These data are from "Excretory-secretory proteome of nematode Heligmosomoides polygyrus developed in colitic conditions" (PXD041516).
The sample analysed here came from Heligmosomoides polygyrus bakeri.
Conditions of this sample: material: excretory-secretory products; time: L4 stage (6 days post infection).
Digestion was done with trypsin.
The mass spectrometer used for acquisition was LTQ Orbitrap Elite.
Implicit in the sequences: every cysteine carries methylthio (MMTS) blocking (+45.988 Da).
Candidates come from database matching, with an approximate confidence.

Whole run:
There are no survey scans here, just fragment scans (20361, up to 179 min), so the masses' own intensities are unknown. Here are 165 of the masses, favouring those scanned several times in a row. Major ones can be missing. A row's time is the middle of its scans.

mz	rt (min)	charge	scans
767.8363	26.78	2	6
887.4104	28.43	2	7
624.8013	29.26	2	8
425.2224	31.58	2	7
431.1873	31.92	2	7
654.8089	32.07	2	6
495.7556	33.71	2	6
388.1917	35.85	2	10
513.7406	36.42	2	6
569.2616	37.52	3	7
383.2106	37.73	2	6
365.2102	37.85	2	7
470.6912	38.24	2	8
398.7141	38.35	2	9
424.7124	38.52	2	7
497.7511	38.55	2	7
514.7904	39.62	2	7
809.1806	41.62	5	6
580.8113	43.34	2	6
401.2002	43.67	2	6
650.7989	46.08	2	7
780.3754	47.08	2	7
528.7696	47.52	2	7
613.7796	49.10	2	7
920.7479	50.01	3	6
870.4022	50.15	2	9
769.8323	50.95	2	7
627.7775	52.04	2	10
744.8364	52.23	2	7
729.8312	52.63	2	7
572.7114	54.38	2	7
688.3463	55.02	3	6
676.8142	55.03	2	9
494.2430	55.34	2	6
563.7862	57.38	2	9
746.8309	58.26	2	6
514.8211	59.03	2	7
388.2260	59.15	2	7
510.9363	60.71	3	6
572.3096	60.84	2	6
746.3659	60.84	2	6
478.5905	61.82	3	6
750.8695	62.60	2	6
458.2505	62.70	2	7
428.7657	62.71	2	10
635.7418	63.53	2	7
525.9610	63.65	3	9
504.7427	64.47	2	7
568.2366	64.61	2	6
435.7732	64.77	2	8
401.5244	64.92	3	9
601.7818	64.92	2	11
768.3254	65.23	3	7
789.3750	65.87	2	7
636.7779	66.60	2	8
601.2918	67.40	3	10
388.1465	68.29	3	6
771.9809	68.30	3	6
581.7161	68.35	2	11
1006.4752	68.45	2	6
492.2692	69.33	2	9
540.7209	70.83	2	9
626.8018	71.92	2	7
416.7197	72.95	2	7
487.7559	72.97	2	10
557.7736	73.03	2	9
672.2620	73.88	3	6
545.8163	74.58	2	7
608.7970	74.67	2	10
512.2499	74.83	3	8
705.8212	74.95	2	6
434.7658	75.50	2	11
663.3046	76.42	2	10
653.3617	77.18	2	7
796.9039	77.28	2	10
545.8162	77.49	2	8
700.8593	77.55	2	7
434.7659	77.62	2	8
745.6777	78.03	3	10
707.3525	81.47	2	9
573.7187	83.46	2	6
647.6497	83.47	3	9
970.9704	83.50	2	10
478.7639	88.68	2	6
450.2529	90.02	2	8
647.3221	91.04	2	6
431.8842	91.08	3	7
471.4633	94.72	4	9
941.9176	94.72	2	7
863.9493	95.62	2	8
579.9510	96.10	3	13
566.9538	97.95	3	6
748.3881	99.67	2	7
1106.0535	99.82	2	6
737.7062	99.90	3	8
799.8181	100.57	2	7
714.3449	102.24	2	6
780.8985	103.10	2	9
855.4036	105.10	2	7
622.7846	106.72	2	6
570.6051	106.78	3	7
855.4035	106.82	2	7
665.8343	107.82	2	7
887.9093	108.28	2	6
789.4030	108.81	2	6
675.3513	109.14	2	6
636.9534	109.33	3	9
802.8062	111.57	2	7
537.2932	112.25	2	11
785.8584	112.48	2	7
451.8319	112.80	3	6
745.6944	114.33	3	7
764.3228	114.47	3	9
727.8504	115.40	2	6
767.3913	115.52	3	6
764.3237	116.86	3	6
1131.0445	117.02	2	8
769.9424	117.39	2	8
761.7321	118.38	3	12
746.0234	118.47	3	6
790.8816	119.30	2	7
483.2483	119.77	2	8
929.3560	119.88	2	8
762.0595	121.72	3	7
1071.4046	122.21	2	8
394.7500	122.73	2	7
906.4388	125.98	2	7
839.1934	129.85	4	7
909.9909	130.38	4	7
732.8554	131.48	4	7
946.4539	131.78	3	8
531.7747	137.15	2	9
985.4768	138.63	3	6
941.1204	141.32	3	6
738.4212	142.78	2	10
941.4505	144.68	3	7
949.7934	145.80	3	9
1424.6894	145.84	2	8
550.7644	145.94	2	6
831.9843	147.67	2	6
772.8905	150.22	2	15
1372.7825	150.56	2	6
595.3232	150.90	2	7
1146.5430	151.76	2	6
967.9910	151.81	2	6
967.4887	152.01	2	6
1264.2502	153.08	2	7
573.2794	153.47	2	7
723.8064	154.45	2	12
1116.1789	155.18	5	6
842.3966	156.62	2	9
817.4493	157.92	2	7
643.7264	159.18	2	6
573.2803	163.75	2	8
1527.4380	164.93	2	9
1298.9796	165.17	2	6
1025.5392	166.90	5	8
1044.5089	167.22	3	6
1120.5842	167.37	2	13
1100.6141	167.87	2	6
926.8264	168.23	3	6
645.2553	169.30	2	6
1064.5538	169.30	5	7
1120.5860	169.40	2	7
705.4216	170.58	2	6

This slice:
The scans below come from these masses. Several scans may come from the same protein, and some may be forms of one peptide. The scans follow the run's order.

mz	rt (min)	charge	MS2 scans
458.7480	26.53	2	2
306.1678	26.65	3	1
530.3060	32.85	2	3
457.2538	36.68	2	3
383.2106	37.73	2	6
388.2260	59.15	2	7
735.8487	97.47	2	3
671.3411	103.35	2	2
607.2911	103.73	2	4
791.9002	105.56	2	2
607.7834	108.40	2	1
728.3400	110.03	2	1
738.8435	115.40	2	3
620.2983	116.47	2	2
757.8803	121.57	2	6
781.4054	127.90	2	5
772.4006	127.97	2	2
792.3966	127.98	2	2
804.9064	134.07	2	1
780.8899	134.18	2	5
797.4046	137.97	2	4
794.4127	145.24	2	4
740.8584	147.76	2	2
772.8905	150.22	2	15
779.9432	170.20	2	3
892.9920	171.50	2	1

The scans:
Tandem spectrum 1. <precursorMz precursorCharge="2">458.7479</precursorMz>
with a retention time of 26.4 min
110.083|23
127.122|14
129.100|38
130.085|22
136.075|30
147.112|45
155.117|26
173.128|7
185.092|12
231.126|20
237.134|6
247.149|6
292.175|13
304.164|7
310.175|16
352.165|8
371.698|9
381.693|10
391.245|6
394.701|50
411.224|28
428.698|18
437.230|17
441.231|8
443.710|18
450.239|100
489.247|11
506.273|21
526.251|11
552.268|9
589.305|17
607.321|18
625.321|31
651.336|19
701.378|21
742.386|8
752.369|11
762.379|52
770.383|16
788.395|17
Call: [+26.0157]-KHVDTYK (90%)
Source protein: Fatty-acid and retinol-binding protein 1 (Q962H2)
Assigned peaks:
127.122 a1
130.085 y1-NH3
136.075 imm. Y
147.112 y1
155.117 b1
237.134 internal HV
292.175 b2
304.164 b5++
310.175 y2
381.693 y6++
391.245 b3
411.224 y3
450.239 p-NH3++
489.247 b4-NH3
506.273 b4
526.251 y4
589.305 b5-H2O
607.321 b5
625.321 y5
742.386 a6
752.369 b6-H2O
762.379 y6
770.383 b6

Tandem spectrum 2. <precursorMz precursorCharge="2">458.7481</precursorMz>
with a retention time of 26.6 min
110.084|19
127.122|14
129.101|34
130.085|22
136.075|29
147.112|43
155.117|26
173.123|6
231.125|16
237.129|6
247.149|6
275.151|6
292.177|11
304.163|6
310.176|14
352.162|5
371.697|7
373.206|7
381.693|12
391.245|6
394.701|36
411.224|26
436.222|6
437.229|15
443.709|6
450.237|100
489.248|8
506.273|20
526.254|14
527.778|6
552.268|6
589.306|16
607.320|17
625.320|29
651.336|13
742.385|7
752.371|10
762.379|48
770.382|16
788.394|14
The same precursor as scan 1 and at about the same time. The peaks in common include that scan's b6, y1, y2, y3, y4, y5, y6 and y6++.
Call: [+26.0157]-KHVDTYK (90%)
Source protein: Fatty-acid and retinol-binding protein 1 (Q962H2)
Assigned peaks:
127.122 a1
129.101 y1-H2O
130.085 y1-NH3
136.075 imm. Y
147.112 y1
155.117 b1
275.151 b2-NH3
292.177 b2
304.163 b5++
310.176 y2
352.162 internal HVD
381.693 y6++
391.245 b3
411.224 y3
450.237 p-NH3++
489.248 b4-NH3
506.273 b4
526.254 y4
589.306 b5-H2O
607.320 b5
625.320 y5
742.385 a6
752.371 b6-H2O
762.379 y6
770.382 b6

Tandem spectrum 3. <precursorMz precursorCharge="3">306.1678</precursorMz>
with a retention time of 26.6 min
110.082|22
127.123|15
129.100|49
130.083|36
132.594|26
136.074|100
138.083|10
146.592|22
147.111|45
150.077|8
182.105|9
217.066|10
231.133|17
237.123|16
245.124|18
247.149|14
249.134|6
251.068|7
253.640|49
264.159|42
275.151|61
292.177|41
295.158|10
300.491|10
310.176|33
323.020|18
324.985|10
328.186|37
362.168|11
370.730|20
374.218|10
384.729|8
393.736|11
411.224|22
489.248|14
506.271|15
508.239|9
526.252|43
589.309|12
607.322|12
Same neutral mass as scan 2, at another charge and at about the same time. The peaks in common include scan 2's b2, b4, b5, y1, y2, y3 and y4.
Call: [+26.0157]-KHVDTYK (75%)
Source protein: Fatty-acid and retinol-binding protein 1 (Q962H2), if the peptide is right
Assigned peaks:
127.123 a1
136.074 imm. Y
146.592 b2++
147.111 y1
245.124 b4-NH3++
253.640 b4++
275.151 b2-NH3
292.177 b2
295.158 b5-H2O++
300.491 p-NH3+++
310.176 y2
374.218 b3-NH3
411.224 y3
489.248 b4-NH3
506.271 b4
508.239 y4-H2O
526.252 y4
589.309 b5-H2O
607.322 b5

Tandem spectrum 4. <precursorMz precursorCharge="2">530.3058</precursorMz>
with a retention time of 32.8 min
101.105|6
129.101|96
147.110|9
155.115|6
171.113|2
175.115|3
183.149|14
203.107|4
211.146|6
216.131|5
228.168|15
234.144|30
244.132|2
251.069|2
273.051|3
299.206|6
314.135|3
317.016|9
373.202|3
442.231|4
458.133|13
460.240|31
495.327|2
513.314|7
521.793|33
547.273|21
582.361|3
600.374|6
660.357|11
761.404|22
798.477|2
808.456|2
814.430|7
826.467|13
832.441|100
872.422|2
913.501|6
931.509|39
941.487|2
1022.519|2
Call: KVATLSPESK (99%)
Source protein: Fatty-acid and retinol-binding protein 1 (Q962H2)
Assigned peaks:
129.101 y1-H2O
171.113 internal VA
211.146 b2-NH3
216.131 y2-H2O
228.168 b2
234.144 y2
299.206 b3
314.135 internal SPE
442.231 y4-H2O
460.240 y4
495.327 b5-H2O
521.793 p-NH3++
547.273 y5
582.361 b6-H2O
600.374 b6
660.357 y6
761.404 y7
798.477 a8
808.456 b8-H2O
814.430 y8-H2O
826.467 b8
832.441 y8
913.501 b9
931.509 y9

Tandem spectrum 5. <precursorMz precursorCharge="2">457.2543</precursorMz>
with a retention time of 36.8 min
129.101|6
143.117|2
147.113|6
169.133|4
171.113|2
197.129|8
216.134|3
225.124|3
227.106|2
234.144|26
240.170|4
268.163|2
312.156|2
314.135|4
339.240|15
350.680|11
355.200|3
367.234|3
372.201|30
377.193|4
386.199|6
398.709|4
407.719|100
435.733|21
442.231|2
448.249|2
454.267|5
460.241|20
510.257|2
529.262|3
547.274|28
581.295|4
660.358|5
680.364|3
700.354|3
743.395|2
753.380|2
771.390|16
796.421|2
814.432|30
Compared with scan 4, this peptide measures about 146.10 Da lighter. Shared peaks include that scan's y2, y4, y5 and y6. Moved by the same mass: scan 4's b6 to 454.267 (b5 here), b8 to 680.364 (b7 here).
Call: VAT[-18.0106]LSPESK (90%)
Source protein: Fatty-acid and retinol-binding protein 1 (Q962H2)
Assigned peaks:
129.101 y1-H2O
143.117 a2
147.113 y1
169.133 internal T[-18.0106]L-CO
171.113 b2
197.129 internal T[-18.0106]L
216.134 y2-H2O
234.144 y2
314.135 internal SPE
339.240 a4
355.200 internal AT[-18.0106]LS
367.234 b4
372.201 y7++
407.719 y8++
442.231 y4-H2O
448.249 p-H2O++
454.267 b5
460.241 y4
529.262 y5-H2O
547.274 y5
660.358 y6
680.364 b7
743.395 y7
796.421 y8-H2O
814.432 y8

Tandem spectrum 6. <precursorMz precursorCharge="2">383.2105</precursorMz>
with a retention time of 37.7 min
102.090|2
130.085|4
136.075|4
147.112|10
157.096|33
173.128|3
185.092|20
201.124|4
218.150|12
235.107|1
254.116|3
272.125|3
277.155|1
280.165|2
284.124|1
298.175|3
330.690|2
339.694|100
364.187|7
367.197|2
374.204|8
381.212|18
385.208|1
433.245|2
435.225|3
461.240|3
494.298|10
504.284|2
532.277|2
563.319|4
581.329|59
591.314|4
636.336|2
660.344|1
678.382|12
Call: SPSLYAK (99%)
Source protein: Fatty-acid and retinol-binding protein 1 (Q962H2)
Assigned peaks:
130.085 y1-NH3
136.075 imm. Y
147.112 y1
157.096 a2
185.092 b2
201.124 y2-NH3
218.150 y2
235.107 internal YA
254.116 b3-H2O
272.125 b3
277.155 internal LY
280.165 internal PSL-H2O
298.175 internal PSL
330.690 y6-H2O++
339.694 y6++
364.187 y3-NH3
367.197 b4-H2O
374.204 p-H2O++
381.212 y3
385.208 b4
435.225 internal SLYA
461.240 internal PSLY
494.298 y4
532.277 internal PSLYA
563.319 y5-H2O
581.329 y5
678.382 y6

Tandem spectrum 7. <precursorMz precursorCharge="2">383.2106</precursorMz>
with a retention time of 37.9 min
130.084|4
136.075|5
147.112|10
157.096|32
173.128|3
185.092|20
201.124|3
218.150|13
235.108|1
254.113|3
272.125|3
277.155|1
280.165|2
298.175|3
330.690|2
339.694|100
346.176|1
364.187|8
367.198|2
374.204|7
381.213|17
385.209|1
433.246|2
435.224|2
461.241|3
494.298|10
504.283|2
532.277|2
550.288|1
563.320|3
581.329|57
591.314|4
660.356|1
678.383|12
Same precursor as scan 6 and at about the same time. Shared peaks include that scan's b4, y1, y2, y3, y4, y5, y6 and y6++.
Call: SPSLYAK (99%)
Source protein: Fatty-acid and retinol-binding protein 1 (Q962H2)
Assigned peaks:
130.084 y1-NH3
136.075 imm. Y
147.112 y1
157.096 a2
185.092 b2
201.124 y2-NH3
218.150 y2
235.108 internal YA
254.113 b3-H2O
272.125 b3
277.155 internal LY
280.165 internal PSL-H2O
298.175 internal PSL
330.690 y6-H2O++
339.694 y6++
364.187 y3-NH3
367.198 b4-H2O
374.204 p-H2O++
381.213 y3
385.209 b4
435.224 internal SLYA
461.241 internal PSLY
494.298 y4
532.277 internal PSLYA
563.320 y5-H2O
581.329 y5
678.383 y6

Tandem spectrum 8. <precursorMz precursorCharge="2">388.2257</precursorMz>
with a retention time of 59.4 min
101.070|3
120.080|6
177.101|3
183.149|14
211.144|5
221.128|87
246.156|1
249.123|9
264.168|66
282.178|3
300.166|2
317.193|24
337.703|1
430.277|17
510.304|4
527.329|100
Call: TFPIAAR (99%)
Source protein: Fatty-acid and retinol-binding protein 1 (Q962H2)
Assigned peaks:
120.080 imm. F
183.149 internal PI-CO
211.144 internal PI
221.128 a2
246.156 y2
249.123 b2
264.168 y5++
300.166 y3-NH3
317.193 y3
337.703 y6++
430.277 y4
510.304 y5-NH3
527.329 y5

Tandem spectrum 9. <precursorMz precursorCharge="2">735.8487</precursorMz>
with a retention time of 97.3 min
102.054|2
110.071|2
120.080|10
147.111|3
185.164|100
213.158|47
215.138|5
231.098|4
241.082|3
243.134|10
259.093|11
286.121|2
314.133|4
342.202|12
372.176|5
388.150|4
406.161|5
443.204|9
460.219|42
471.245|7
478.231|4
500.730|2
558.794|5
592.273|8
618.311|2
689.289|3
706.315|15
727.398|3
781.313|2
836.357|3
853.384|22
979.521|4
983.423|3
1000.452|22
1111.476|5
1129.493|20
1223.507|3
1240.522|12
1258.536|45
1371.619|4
Call: VIEEFFNNW[+15.9949]EK (75%)
Source protein: Fatty-acid and retinol-binding protein 1 (Q962H2), if the peptide is right
Assigned peaks:
102.054 imm. E
120.080 imm. F
147.111 y1
185.164 a2
213.158 b2
215.138 internal IE-CO
231.098 internal EE-CO
241.082 internal EE-H2O
243.134 internal IE
259.093 internal EE
342.202 b3
372.176 internal IEE
388.150 internal EEF-H2O
406.161 internal EEF
460.219 y3-H2O
471.245 b4
478.231 y3
500.730 y7++
592.273 y4
618.311 b5
689.289 y5-NH3
706.315 y5
836.357 y6-NH3
853.384 y6
983.423 y7-NH3
1000.452 y7
1111.476 y8-H2O
1129.493 y8
1240.522 y9-H2O
1258.536 y9
1371.619 y10

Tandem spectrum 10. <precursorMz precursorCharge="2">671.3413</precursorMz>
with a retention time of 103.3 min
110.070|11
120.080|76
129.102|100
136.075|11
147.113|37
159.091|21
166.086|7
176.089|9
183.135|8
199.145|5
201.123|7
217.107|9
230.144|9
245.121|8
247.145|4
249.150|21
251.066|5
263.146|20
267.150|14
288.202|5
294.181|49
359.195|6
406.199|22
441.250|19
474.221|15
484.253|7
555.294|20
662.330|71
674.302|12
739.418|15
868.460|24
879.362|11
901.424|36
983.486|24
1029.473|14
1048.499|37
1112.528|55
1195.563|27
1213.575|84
Call: KTEDEALNFFK (90%)
Source protein: Fatty-acid and retinol-binding protein 1 (Q962H2)
Assigned peaks:
120.080 imm. F
129.102 y1-H2O
147.113 y1
294.181 y2
359.195 b3
441.250 y3
474.221 b4
555.294 y4
662.330 p-H2O++
674.302 b6
739.418 y6
868.460 y7
901.424 b8
983.486 y8
1048.499 b9
1112.528 y9
1195.563 b10
1213.575 y10

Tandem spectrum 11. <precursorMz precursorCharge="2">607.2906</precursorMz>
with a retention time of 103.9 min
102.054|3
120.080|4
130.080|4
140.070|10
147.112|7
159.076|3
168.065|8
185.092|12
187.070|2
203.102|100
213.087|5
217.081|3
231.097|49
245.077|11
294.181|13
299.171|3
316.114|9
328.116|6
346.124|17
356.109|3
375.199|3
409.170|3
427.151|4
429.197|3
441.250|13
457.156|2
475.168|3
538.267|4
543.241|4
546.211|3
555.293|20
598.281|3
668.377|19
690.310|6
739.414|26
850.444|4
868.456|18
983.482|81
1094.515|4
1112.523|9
Against scan 10, this peptide measures about 128.10 Da lighter. Recurring here: scan 10's y1, y2, y3, y4, y6, y7, y8 and y9. Moved by the same mass: that scan's b3 to 231.097 (b2 here), b4 to 346.124 (b3 here).
Call: TEDEALNFFK (99%)
Source protein: Fatty-acid and retinol-binding protein 1 (Q962H2)
Assigned peaks:
102.054 imm. E
120.080 imm. F
147.112 y1
203.102 a2
213.087 b2-H2O
217.081 internal ED-CO
231.097 b2
245.077 internal ED
294.181 y2
299.171 internal ALN
316.114 internal DEA
328.116 b3-H2O
346.124 b3
375.199 internal LNF
429.197 internal DEAL
441.250 y3
457.156 b4-H2O
475.168 b4
538.267 y4-NH3
555.293 y4
598.281 p-H2O++
668.377 y5
739.414 y6
850.444 y7-H2O
868.456 y7
983.482 y8
1094.515 y9-H2O
1112.523 y9

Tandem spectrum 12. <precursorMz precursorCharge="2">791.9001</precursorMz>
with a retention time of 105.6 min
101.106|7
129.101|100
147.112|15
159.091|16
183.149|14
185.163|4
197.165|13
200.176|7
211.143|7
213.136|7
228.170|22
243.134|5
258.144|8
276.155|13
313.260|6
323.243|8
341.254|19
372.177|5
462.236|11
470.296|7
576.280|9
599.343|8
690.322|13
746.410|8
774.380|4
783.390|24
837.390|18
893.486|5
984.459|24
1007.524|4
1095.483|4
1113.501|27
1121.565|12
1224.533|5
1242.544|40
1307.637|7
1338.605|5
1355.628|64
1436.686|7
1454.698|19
Call: KVIEEFFNNWEK (99%)
Source protein: Fatty-acid and retinol-binding protein 1 (Q962H2)
Assigned peaks:
101.106 a1
129.101 y1-H2O
147.112 y1
159.091 imm. W
200.176 a2
211.143 b2-NH3
228.170 b2
243.134 internal IE
258.144 y2-H2O
276.155 y2
313.260 a3
323.243 b3-H2O
341.254 b3
372.177 internal IEE
462.236 y3
470.296 b4
576.280 y4
599.343 b5
690.322 y5
746.410 b6
783.390 p-NH3++
837.390 y6
893.486 b7
984.459 y7
1007.524 b8
1095.483 y8-H2O
1113.501 y8
1121.565 b9
1224.533 y9-H2O
1242.544 y9
1307.637 b10
1338.605 y10-NH3
1355.628 y10
1436.686 b11
1454.698 y11

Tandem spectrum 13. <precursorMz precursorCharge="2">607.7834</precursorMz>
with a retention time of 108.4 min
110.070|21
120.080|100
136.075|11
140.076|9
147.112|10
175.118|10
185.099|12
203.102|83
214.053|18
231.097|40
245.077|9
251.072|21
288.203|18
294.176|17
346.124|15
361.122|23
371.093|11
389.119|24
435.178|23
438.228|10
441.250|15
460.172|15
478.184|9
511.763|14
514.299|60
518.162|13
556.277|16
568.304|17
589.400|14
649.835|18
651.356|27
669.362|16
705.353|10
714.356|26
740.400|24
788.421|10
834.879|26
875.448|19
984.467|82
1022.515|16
Against scan 11, this peptide measures about 0.99 Da heavier. Shared peaks include that scan's b2, b3, y1 and y3. Moved by the same mass: that scan's y4 to 556.277, y5 to 669.362, y6 to 740.400, y8 to 984.467.
Call: TEDEALN[+0.9840]FFK (99%)
Source protein: Fatty-acid and retinol-binding protein 1 (Q962H2)
Assigned peaks:
120.080 imm. F
147.112 y1
203.102 a2
231.097 b2
245.077 internal ED
346.124 b3
441.250 y3
556.277 y4
669.362 y5
740.400 y6
984.467 y8

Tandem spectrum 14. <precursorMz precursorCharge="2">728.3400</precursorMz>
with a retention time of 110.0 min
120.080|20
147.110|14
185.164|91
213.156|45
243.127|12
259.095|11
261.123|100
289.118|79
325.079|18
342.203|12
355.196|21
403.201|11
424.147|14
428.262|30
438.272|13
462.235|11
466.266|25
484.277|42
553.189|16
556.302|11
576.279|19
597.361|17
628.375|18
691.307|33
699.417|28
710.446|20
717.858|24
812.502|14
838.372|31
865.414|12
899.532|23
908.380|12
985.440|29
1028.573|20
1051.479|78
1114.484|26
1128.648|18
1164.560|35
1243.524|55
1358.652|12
Against scan 12, the neutral mass is about 127.12 Da lighter. Shared peaks include scan 12's y1, y3 and y4.
Call: VIEEFFN[+0.9840]NWEK (95%)
Source protein: Fatty-acid and retinol-binding protein 1 (Q962H2)
Assigned peaks:
120.080 imm. F
147.110 y1
185.164 a2
213.156 b2
342.203 b3
462.235 y3
576.279 y4
691.307 y5
838.372 y6
985.440 y7
1114.484 y8
1243.524 y9

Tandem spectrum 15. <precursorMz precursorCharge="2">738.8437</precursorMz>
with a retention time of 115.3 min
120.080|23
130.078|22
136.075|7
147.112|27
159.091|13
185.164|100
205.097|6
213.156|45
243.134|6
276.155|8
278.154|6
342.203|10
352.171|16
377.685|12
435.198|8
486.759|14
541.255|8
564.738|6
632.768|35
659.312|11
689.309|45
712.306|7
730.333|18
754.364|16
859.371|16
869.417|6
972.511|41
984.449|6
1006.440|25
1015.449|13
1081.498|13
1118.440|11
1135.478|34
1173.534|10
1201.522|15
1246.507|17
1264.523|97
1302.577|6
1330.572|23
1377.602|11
Call: unidentified

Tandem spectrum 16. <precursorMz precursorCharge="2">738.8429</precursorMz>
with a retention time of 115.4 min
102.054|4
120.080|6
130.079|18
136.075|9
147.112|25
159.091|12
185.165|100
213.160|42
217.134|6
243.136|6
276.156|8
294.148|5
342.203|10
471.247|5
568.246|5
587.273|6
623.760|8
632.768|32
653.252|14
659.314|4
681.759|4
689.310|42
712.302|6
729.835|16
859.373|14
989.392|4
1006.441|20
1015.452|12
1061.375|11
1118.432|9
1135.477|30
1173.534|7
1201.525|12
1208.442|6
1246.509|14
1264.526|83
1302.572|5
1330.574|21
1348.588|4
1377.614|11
Call: unassigned

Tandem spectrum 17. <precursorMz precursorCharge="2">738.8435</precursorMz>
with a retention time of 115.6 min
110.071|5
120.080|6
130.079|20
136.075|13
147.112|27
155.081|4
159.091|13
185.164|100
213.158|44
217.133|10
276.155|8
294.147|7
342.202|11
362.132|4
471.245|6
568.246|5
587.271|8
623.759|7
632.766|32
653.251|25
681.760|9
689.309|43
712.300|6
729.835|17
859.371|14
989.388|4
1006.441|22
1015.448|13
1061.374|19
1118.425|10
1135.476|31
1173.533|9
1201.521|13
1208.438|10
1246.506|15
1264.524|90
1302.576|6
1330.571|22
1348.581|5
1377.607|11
Call: none found

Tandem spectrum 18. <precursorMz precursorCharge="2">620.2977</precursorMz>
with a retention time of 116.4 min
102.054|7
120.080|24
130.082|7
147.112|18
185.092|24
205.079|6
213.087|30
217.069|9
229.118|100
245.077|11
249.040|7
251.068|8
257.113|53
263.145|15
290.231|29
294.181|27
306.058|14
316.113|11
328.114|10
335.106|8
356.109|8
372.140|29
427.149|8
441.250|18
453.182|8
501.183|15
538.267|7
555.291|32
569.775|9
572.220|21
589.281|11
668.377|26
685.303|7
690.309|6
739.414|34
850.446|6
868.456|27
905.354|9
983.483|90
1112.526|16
Against scan 11, the neutral mass is about 26.01 Da heavier. The peaks in common include that scan's y2, y3, y4, y5, y6, y7, y8 and y9. Shifted by that mass: scan 11's b2 to 257.113, b3 to 372.140, b4 to 501.183.
Call: [+26.0157]-TEDEALNFFK (85%)
Source protein: Fatty-acid and retinol-binding protein 1 (Q962H2)
Assigned peaks:
102.054 imm. E
120.080 imm. F
147.112 y1
229.118 a2
245.077 internal ED
257.113 b2
294.181 y2
316.113 internal DEA
372.140 b3
441.250 y3
501.183 b4
538.267 y4-NH3
555.291 y4
572.220 b5
668.377 y5
685.303 b6
739.414 y6
850.446 y7-H2O
868.456 y7
983.483 y8
1112.526 y9

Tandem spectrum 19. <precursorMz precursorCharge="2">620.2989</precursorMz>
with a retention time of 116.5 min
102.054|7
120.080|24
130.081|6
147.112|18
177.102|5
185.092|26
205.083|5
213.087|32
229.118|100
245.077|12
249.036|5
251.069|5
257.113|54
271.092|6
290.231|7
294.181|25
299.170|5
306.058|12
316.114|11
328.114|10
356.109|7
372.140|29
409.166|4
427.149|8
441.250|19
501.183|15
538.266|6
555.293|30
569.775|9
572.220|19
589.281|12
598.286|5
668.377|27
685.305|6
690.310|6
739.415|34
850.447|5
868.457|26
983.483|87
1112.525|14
The same precursor as scan 18 and at about the same time. Recurring here: scan 18's y2, y3, y4, y5, y6, y7, y8 and y9.
Call: [+26.0157]-TEDEALNFFK (85%)
Source protein: Fatty-acid and retinol-binding protein 1 (Q962H2)
Assigned peaks:
102.054 imm. E
120.080 imm. F
147.112 y1
229.118 a2
245.077 internal ED
257.113 b2
294.181 y2
299.170 internal ALN
316.114 internal DEA
372.140 b3
441.250 y3
501.183 b4
538.266 y4-NH3
555.293 y4
572.220 b5
668.377 y5
685.305 b6
739.415 y6
850.447 y7-H2O
868.457 y7
983.483 y8
1112.525 y9

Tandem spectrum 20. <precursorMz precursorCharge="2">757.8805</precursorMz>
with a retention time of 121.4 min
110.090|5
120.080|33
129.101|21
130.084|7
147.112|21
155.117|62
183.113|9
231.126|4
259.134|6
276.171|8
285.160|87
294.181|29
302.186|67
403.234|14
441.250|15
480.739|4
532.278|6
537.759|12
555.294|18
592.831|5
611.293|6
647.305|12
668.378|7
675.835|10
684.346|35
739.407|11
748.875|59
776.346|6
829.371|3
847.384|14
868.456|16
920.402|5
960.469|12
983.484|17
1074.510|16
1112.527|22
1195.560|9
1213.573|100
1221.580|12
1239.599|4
Compared with scan 19, the neutral mass is about 275.16 Da heavier. The peaks in common include that scan's y1, y2, y3, y4, y5, y7, y8 and y9. Shifted by that mass: scan 19's b2 to 532.278 (b4 here), b3 to 647.305 (b5 here), b4 to 776.346 (b6 here), b5 to 847.384 (b7 here), b6 to 960.469 (b8 here).
Call: [+26.0157]-FKTEDEALNFFK (75%)
Source protein: Fatty-acid and retinol-binding protein 1 (Q962H2), if the peptide is right
Assigned peaks:
120.080 imm. F
129.101 y1-H2O
147.112 y1
276.171 y2-H2O
285.160 b2-NH3
294.181 y2
302.186 b2
403.234 b3
441.250 y3
480.739 b8++
532.278 b4
537.759 b9++
555.294 y4
611.293 b10++
647.305 b5
668.378 y5
748.875 p-H2O++
776.346 b6
829.371 b7-H2O
847.384 b7
868.456 y7
960.469 b8
983.484 y8
1074.510 b9
1112.527 y9
1195.560 y10-H2O
1213.573 y10
1221.580 b10

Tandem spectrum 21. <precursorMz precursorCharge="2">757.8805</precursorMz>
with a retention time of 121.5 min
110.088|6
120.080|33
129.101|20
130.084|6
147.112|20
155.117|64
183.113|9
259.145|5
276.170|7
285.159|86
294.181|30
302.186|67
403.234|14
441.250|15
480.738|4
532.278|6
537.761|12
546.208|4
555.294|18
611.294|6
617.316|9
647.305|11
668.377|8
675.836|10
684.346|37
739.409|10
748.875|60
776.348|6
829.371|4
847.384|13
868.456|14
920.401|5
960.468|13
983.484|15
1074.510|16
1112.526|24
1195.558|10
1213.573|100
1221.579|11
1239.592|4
Relative to scan 19, the neutral mass is about 275.16 Da heavier. Recurring here: that scan's y2, y3, y4, y5, y6, y7, y8 and y9. Shifted by that mass: scan 19's b2 to 532.278 (b4 here), b3 to 647.305 (b5 here), b4 to 776.348 (b6 here), b5 to 847.384 (b7 here), b6 to 960.468 (b8 here).
Call: [+26.0157]-FKTEDEALNFFK (70%)
Source protein: Fatty-acid and retinol-binding protein 1 (Q962H2), if the peptide is right
Assigned peaks:
120.080 imm. F
129.101 y1-H2O
130.084 y1-NH3
147.112 y1
276.170 y2-H2O
285.159 b2-NH3
294.181 y2
302.186 b2
403.234 b3
441.250 y3
480.738 b8++
532.278 b4
537.761 b9++
555.294 y4
611.294 b10++
647.305 b5
668.377 y5
739.409 y6
748.875 p-H2O++
776.348 b6
829.371 b7-H2O
847.384 b7
868.456 y7
960.468 b8
983.484 y8
1074.510 b9
1112.526 y9
1195.558 y10-H2O
1213.573 y10
1221.579 b10

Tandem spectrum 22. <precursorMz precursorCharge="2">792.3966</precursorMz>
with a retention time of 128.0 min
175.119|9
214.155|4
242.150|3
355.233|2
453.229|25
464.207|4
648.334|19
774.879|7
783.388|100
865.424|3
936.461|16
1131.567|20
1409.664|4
Call: QILVGDAPSLDMFR + a sodium ion in place of a proton (+21.982 Da) (site open) (40%)
Source protein: Fatty-acid and retinol-binding protein 1 (Q962H2), if the peptide is right
Assigned peaks:
175.119 y1
214.155 a2
242.150 b2
355.233 b3
453.229 y3
648.334 b6
783.388 p-H2O++
865.424 y7
936.461 y8
1131.567 b11
1409.664 b13

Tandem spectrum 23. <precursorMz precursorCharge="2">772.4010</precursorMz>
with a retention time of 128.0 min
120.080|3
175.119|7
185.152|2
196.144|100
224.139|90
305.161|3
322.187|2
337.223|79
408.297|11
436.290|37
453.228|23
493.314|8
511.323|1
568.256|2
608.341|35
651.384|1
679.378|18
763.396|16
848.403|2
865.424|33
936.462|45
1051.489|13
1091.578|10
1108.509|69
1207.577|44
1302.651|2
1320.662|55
Call: unidentified

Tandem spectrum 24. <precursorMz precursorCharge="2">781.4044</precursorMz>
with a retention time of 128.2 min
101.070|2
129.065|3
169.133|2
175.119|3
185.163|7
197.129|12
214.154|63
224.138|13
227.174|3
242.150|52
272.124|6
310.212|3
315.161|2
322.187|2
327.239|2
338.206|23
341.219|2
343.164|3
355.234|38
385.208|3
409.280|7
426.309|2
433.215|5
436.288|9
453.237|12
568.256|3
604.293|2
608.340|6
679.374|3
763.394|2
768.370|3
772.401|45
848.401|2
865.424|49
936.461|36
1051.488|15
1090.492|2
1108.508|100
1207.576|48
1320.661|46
Call: QILVGDAPSLDMFR (99%)
Source protein: Fatty-acid and retinol-binding protein 1 (Q962H2)
Assigned peaks:
101.070 a1
175.119 y1
214.154 a2
224.138 b2-H2O
227.174 internal IL
242.150 b2
272.124 internal VGD
322.187 y2
327.239 a3
338.206 b3-NH3
355.234 b3
385.208 internal LVGD
433.215 y7++
436.288 b4-H2O
568.256 y4
604.293 y11++
608.340 b6-H2O
679.374 b7-H2O
768.370 y6
772.401 p-H2O++
848.401 y7-NH3
865.424 y7
936.461 y8
1051.488 y9
1090.492 y10-H2O
1108.508 y10
1207.576 y11
1320.661 y12

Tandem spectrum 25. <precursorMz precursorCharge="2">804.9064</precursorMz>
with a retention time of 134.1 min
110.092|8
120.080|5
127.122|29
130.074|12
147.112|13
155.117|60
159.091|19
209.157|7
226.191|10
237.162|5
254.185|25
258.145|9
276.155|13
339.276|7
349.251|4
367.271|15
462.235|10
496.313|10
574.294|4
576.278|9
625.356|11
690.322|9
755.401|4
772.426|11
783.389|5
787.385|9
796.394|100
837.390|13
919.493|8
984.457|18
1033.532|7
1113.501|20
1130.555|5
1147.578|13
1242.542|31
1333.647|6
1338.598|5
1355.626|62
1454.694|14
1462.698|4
Compared with scan 12, the neutral mass is about 26.01 Da heavier. Recurring here: scan 12's y4, y5, y6, y7, y8, y9, y10 and y11. Shifted by that mass: scan 12's b2 to 254.185, b3 to 367.271, b4 to 496.313, b5 to 625.356, b6 to 772.426.
Call: [+26.0157]-KVIEEFFNNWEK (90%)
Source protein: Fatty-acid and retinol-binding protein 1 (Q962H2)
Assigned peaks:
120.080 imm. F
127.122 a1
147.112 y1
155.117 b1
159.091 imm. W
226.191 a2
237.162 b2-NH3
254.185 b2
258.145 y2-H2O
276.155 y2
339.276 a3
367.271 b3
462.235 y3
496.313 b4
574.294 b9++
576.278 y4
625.356 b5
690.322 y5
755.401 b6-NH3
772.426 b6
796.394 p-NH3++
837.390 y6
919.493 b7
984.457 y7
1033.532 b8
1113.501 y8
1130.555 b9-NH3
1147.578 b9
1242.542 y9
1333.647 b10
1338.598 y10-NH3
1355.626 y10
1454.694 y11
1462.698 b11

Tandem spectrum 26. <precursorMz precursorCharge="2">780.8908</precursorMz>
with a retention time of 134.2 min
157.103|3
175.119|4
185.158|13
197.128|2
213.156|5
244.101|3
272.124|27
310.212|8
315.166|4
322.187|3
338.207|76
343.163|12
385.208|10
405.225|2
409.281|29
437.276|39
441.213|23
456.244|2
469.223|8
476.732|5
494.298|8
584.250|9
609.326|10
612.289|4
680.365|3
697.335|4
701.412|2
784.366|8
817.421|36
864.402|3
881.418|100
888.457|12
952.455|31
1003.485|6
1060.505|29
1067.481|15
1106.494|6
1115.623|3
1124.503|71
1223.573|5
Call: [-17.0265]-QILVGDAPSLDM[+15.9949]FR (99%)
Source protein: Fatty-acid and retinol-binding protein 1 (Q962H2)
Assigned peaks:
175.119 y1
197.128 a2
272.124 internal VGD
310.212 a3
322.187 y2
338.207 b3
343.163 internal VGDA
385.208 internal LVGD
405.225 y3-CH4SO
409.281 a4
437.276 b4
441.213 y7++
469.223 y3
476.732 y8++
494.298 b5
584.250 y4
609.326 b6
612.289 y11++
680.365 b7
697.335 y5
784.366 y6
817.421 y7-CH4SO
881.418 y7
888.457 y8-CH4SO
952.455 y8
1003.485 y9-CH4SO
1060.505 y10-CH4SO
1067.481 y9
1106.494 y10-H2O
1124.503 y10
1223.573 y11

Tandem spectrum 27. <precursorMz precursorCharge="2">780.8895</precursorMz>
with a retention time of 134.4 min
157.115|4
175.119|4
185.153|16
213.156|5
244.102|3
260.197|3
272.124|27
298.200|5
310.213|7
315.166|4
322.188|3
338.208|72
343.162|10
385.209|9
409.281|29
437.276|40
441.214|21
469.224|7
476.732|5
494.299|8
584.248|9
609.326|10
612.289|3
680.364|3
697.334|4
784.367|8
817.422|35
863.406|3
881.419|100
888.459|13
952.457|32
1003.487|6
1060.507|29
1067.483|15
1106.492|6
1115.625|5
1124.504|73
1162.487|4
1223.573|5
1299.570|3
Same precursor as scan 26 and at about the same time. Recurring here: scan 26's y7, y7++, y8, y8++, y9, y10, y11 and y11++.
Call: [-17.0265]-QILVGDAPSLDM[+15.9949]FR (99%)
Source protein: Fatty-acid and retinol-binding protein 1 (Q962H2)
Assigned peaks:
175.119 y1
272.124 internal VGD
310.213 a3
322.188 y2
338.208 b3
343.162 internal VGDA
385.209 internal LVGD
409.281 a4
437.276 b4
441.214 y7++
469.224 y3
476.732 y8++
494.299 b5
584.248 y4
609.326 b6
612.289 y11++
680.364 b7
697.334 y5
784.367 y6
817.422 y7-CH4SO
863.406 y7-H2O
881.419 y7
888.459 y8-CH4SO
952.457 y8
1003.487 y9-CH4SO
1060.507 y10-CH4SO
1067.483 y9
1106.492 y10-H2O
1124.504 y10
1223.573 y11

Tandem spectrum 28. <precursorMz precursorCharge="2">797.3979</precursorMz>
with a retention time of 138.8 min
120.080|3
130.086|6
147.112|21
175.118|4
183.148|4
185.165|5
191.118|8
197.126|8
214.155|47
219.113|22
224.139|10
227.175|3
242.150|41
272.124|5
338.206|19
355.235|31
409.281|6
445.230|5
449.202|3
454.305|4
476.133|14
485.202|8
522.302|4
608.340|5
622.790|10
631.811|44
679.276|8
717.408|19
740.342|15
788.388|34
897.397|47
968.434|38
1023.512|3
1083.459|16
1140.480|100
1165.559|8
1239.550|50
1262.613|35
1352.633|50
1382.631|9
Relative to scan 24, this peptide measures about 31.99 Da heavier. Recurring here: scan 24's b2, b3 and y1. Moved by the same mass, divided by the ion's charge: that scan's y7 to 897.397, y7++ to 449.202, y8 to 968.434, y9 to 1083.459, y10 to 1140.480.
Call: QILVGDAPSLDM[+31.9898]FR (90%)
Source protein: Fatty-acid and retinol-binding protein 1 (Q962H2)
Assigned peaks:
120.080 imm. F
175.118 y1
214.155 a2
224.139 b2-H2O
242.150 b2
338.206 b3-NH3
355.235 b3
449.202 y7++
454.305 b4
485.202 y3
608.340 b6-H2O
788.388 p-H2O++
897.397 y7
968.434 y8
1083.459 y9
1140.480 y10
1239.550 y11
1352.633 y12

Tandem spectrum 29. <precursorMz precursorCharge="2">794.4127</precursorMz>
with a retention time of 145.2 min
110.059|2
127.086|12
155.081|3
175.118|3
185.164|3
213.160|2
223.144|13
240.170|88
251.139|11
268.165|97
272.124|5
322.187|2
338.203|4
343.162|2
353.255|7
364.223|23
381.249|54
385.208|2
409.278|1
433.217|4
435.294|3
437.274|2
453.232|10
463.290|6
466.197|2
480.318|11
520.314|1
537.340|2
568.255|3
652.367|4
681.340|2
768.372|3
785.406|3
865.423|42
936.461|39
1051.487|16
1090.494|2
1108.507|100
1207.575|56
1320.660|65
Against scan 24, the neutral mass is about 26.02 Da heavier. Shared peaks include that scan's y6, y7, y7++, y8, y9, y10, y11 and y12. Moved by the same mass: that scan's b2 to 268.165, b3 to 381.249.
Call: [+26.0157]-QILVGDAPSLDMFR (70%)
Source protein: Fatty-acid and retinol-binding protein 1 (Q962H2), if the peptide is right
Assigned peaks:
127.086 a1
155.081 b1
175.118 y1
185.164 internal LV-CO
213.160 internal LV
240.170 a2
251.139 b2-NH3
268.165 b2
272.124 internal VGD
322.187 y2
343.162 internal VGDA
353.255 a3
364.223 b3-NH3
381.249 b3
385.208 internal LVGD
433.217 y7++
453.232 y3
463.290 b4-NH3
480.318 b4
520.314 b5-NH3
537.340 b5
568.255 y4
652.367 b6
681.340 y5
768.372 y6
785.406 p-H2O++
865.423 y7
936.461 y8
1051.487 y9
1090.494 y10-H2O
1108.507 y10
1207.575 y11
1320.660 y12

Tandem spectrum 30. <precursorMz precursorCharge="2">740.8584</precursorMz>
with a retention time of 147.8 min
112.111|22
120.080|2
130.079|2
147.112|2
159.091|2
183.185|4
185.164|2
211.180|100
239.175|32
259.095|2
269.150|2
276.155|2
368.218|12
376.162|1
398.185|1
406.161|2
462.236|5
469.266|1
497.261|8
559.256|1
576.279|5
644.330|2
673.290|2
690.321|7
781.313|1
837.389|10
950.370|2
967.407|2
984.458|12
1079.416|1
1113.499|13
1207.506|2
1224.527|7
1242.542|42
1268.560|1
Relative to scan 25, this peptide measures about 128.10 Da lighter. The peaks in common include scan 25's y2, y3, y4, y5, y6, y7, y8 and y9. Shifted by that mass: scan 25's b3 to 239.175 (b2 here), b4 to 368.218 (b3 here), b5 to 497.261 (b4 here), b6 to 644.330 (b5 here).
Call: [+26.0157]-VIEEFFNNWEK (75%)
Source protein: Fatty-acid and retinol-binding protein 1 (Q962H2), if the peptide is right
Assigned peaks:
120.080 imm. F
147.112 y1
159.091 imm. W
211.180 a2
239.175 b2
259.095 internal EE
276.155 y2
368.218 b3
376.162 internal FNN
406.161 internal EEF
462.236 y3
469.266 a4
497.261 b4
559.256 y4-NH3
576.279 y4
644.330 b5
673.290 y5-NH3
690.321 y5
837.389 y6
984.458 y7
1113.499 y8
1224.527 y9-H2O
1242.542 y9

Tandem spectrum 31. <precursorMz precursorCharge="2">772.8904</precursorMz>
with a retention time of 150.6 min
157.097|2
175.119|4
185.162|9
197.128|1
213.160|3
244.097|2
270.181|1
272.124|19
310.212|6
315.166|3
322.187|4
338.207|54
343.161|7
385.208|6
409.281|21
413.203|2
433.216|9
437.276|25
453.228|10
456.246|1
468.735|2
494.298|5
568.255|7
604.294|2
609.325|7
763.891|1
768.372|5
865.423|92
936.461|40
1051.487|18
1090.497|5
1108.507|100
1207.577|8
Compared with scan 27, the neutral mass is about 16.00 Da lighter. Shared peaks include scan 27's b3, b4, b5, b6, y1 and y2. Moved by the same mass, divided by the ion's charge: scan 27's y3 to 453.228, y4 to 568.255, y6 to 768.372, y7 to 865.423, y7++ to 433.216.
Call: [-17.0265]-QILVGDAPSLDMFR (99%)
Source protein: Fatty-acid and retinol-binding protein 1 (Q962H2)
Assigned peaks:
157.097 internal VG
175.119 y1
197.128 a2
213.160 internal LV
270.181 internal LVG
272.124 internal VGD
310.212 a3
322.187 y2
338.207 b3
343.161 internal VGDA
385.208 internal LVGD
409.281 a4
413.203 internal PSLD
433.216 y7++
437.276 b4
453.228 y3
468.735 y8++
494.298 b5
568.255 y4
604.294 y11++
609.325 b6
763.891 p-H2O++
768.372 y6
865.423 y7
936.461 y8
1051.487 y9
1090.497 y10-H2O
1108.507 y10
1207.577 y11

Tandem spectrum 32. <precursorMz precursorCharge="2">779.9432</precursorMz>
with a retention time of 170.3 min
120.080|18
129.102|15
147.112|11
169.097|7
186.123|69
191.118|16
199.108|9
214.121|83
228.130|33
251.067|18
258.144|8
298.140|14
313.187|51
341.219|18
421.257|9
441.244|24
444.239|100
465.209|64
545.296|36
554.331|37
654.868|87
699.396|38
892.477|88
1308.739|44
Call: NVVQLILSFTPAEK (99%)
Source protein: Fatty-acid and retinol-binding protein 1 (Q962H2)
Assigned peaks:
120.080 imm. F
129.102 y1-H2O
147.112 y1
169.097 internal PA
186.123 a2
199.108 internal TP
214.121 b2
258.144 y2-H2O
298.140 internal PAE
313.187 b3
341.219 internal VQL
441.244 b4
444.239 y4
545.296 y5
554.331 b5
892.477 y8

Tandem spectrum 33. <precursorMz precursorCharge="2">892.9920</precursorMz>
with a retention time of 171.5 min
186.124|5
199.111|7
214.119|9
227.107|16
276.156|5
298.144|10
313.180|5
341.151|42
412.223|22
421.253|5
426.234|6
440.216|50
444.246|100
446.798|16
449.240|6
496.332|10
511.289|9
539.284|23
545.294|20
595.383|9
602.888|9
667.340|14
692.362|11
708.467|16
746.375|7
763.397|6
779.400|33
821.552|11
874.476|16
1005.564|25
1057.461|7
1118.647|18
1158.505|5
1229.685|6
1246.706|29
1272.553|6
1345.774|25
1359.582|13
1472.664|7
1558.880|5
Relative to scan 32, the neutral mass is about 226.10 Da heavier. Recurring here: scan 32's y4 and y5. Shifted by that mass: scan 32's b2 to 440.216 (b4 here), b3 to 539.284 (b5 here), b4 to 667.340 (b6 here).
Call: PENVVQLILSFTPAEK (99%)
Source protein: Fatty-acid and retinol-binding protein 1 (Q962H2)
Assigned peaks:
186.124 internal NV-CO
199.111 a2
214.119 internal NV
276.156 y2
412.223 a4
426.234 y4-H2O
440.216 b4
444.246 y4
449.240 internal LSFT
511.289 a5
539.284 b5
545.294 y5
667.340 b6
692.362 y6
763.397 b7-NH3
779.400 y7
874.476 y8-H2O
1005.564 y9
1118.647 y10
1229.685 y11-NH3
1246.706 y11
1345.774 y12
1558.880 y14

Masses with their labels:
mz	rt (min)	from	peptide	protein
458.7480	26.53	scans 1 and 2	[+26.0157]-KHVDTYK	Fatty-acid and retinol-binding protein 1 (Q962H2)
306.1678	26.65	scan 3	[+26.0157]-KHVDTYK (uncertain)	Fatty-acid and retinol-binding protein 1 (Q962H2), if the peptide is right
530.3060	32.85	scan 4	KVATLSPESK	Fatty-acid and retinol-binding protein 1 (Q962H2)
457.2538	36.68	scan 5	VAT[-18.0106]LSPESK	Fatty-acid and retinol-binding protein 1 (Q962H2)
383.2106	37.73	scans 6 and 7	SPSLYAK	Fatty-acid and retinol-binding protein 1 (Q962H2)
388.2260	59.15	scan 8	TFPIAAR	Fatty-acid and retinol-binding protein 1 (Q962H2)
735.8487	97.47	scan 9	VIEEFFNNW[+15.9949]EK (uncertain)	Fatty-acid and retinol-binding protein 1 (Q962H2), if the peptide is right
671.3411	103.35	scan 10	KTEDEALNFFK	Fatty-acid and retinol-binding protein 1 (Q962H2)
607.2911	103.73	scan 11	TEDEALNFFK	Fatty-acid and retinol-binding protein 1 (Q962H2)
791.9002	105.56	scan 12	KVIEEFFNNWEK	Fatty-acid and retinol-binding protein 1 (Q962H2)
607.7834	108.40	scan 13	TEDEALN[+0.9840]FFK	Fatty-acid and retinol-binding protein 1 (Q962H2)
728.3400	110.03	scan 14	VIEEFFN[+0.9840]NWEK	Fatty-acid and retinol-binding protein 1 (Q962H2)
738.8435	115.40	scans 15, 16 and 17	unknown	-
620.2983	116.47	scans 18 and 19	[+26.0157]-TEDEALNFFK	Fatty-acid and retinol-binding protein 1 (Q962H2)
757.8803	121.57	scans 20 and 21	[+26.0157]-FKTEDEALNFFK (uncertain)	Fatty-acid and retinol-binding protein 1 (Q962H2), if the peptide is right
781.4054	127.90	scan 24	QILVGDAPSLDMFR	Fatty-acid and retinol-binding protein 1 (Q962H2)
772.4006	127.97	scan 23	unknown	-
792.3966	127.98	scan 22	QILVGDAPSLDMFR, carrying a sodium ion in place of a proton (+21.982 Da) at an undetermined site (only a guess)	Fatty-acid and retinol-binding protein 1 (Q962H2), if the peptide is right
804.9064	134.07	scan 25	[+26.0157]-KVIEEFFNNWEK	Fatty-acid and retinol-binding protein 1 (Q962H2)
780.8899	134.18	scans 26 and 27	[-17.0265]-QILVGDAPSLDM[+15.9949]FR	Fatty-acid and retinol-binding protein 1 (Q962H2)
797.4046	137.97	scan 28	QILVGDAPSLDM[+31.9898]FR	Fatty-acid and retinol-binding protein 1 (Q962H2)
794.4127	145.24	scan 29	[+26.0157]-QILVGDAPSLDMFR (uncertain)	Fatty-acid and retinol-binding protein 1 (Q962H2), if the peptide is right
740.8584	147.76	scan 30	[+26.0157]-VIEEFFNNWEK (uncertain)	Fatty-acid and retinol-binding protein 1 (Q962H2), if the peptide is right
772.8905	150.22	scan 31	[-17.0265]-QILVGDAPSLDMFR	Fatty-acid and retinol-binding protein 1 (Q962H2)
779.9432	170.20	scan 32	NVVQLILSFTPAEK	Fatty-acid and retinol-binding protein 1 (Q962H2)
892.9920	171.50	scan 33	PENVVQLILSFTPAEK	Fatty-acid and retinol-binding protein 1 (Q962H2)

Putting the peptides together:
- Scans 1, 2, 4, 5, 6, 7, 8, 10, 11, 12, 13, 14, 18, 19, 24, 25, 26, 27, 28, 31, 32 and 33: 12 peptides of Fatty-acid and retinol-binding protein 1 (Q962H2). These scans cover residues 34-61, 63-73, 76-82, 93-102, 118-131, 136-142 and 155-161 of its 170 residues. Scans 3, 9, 20, 21, 22, 29 and 30 may belong here too.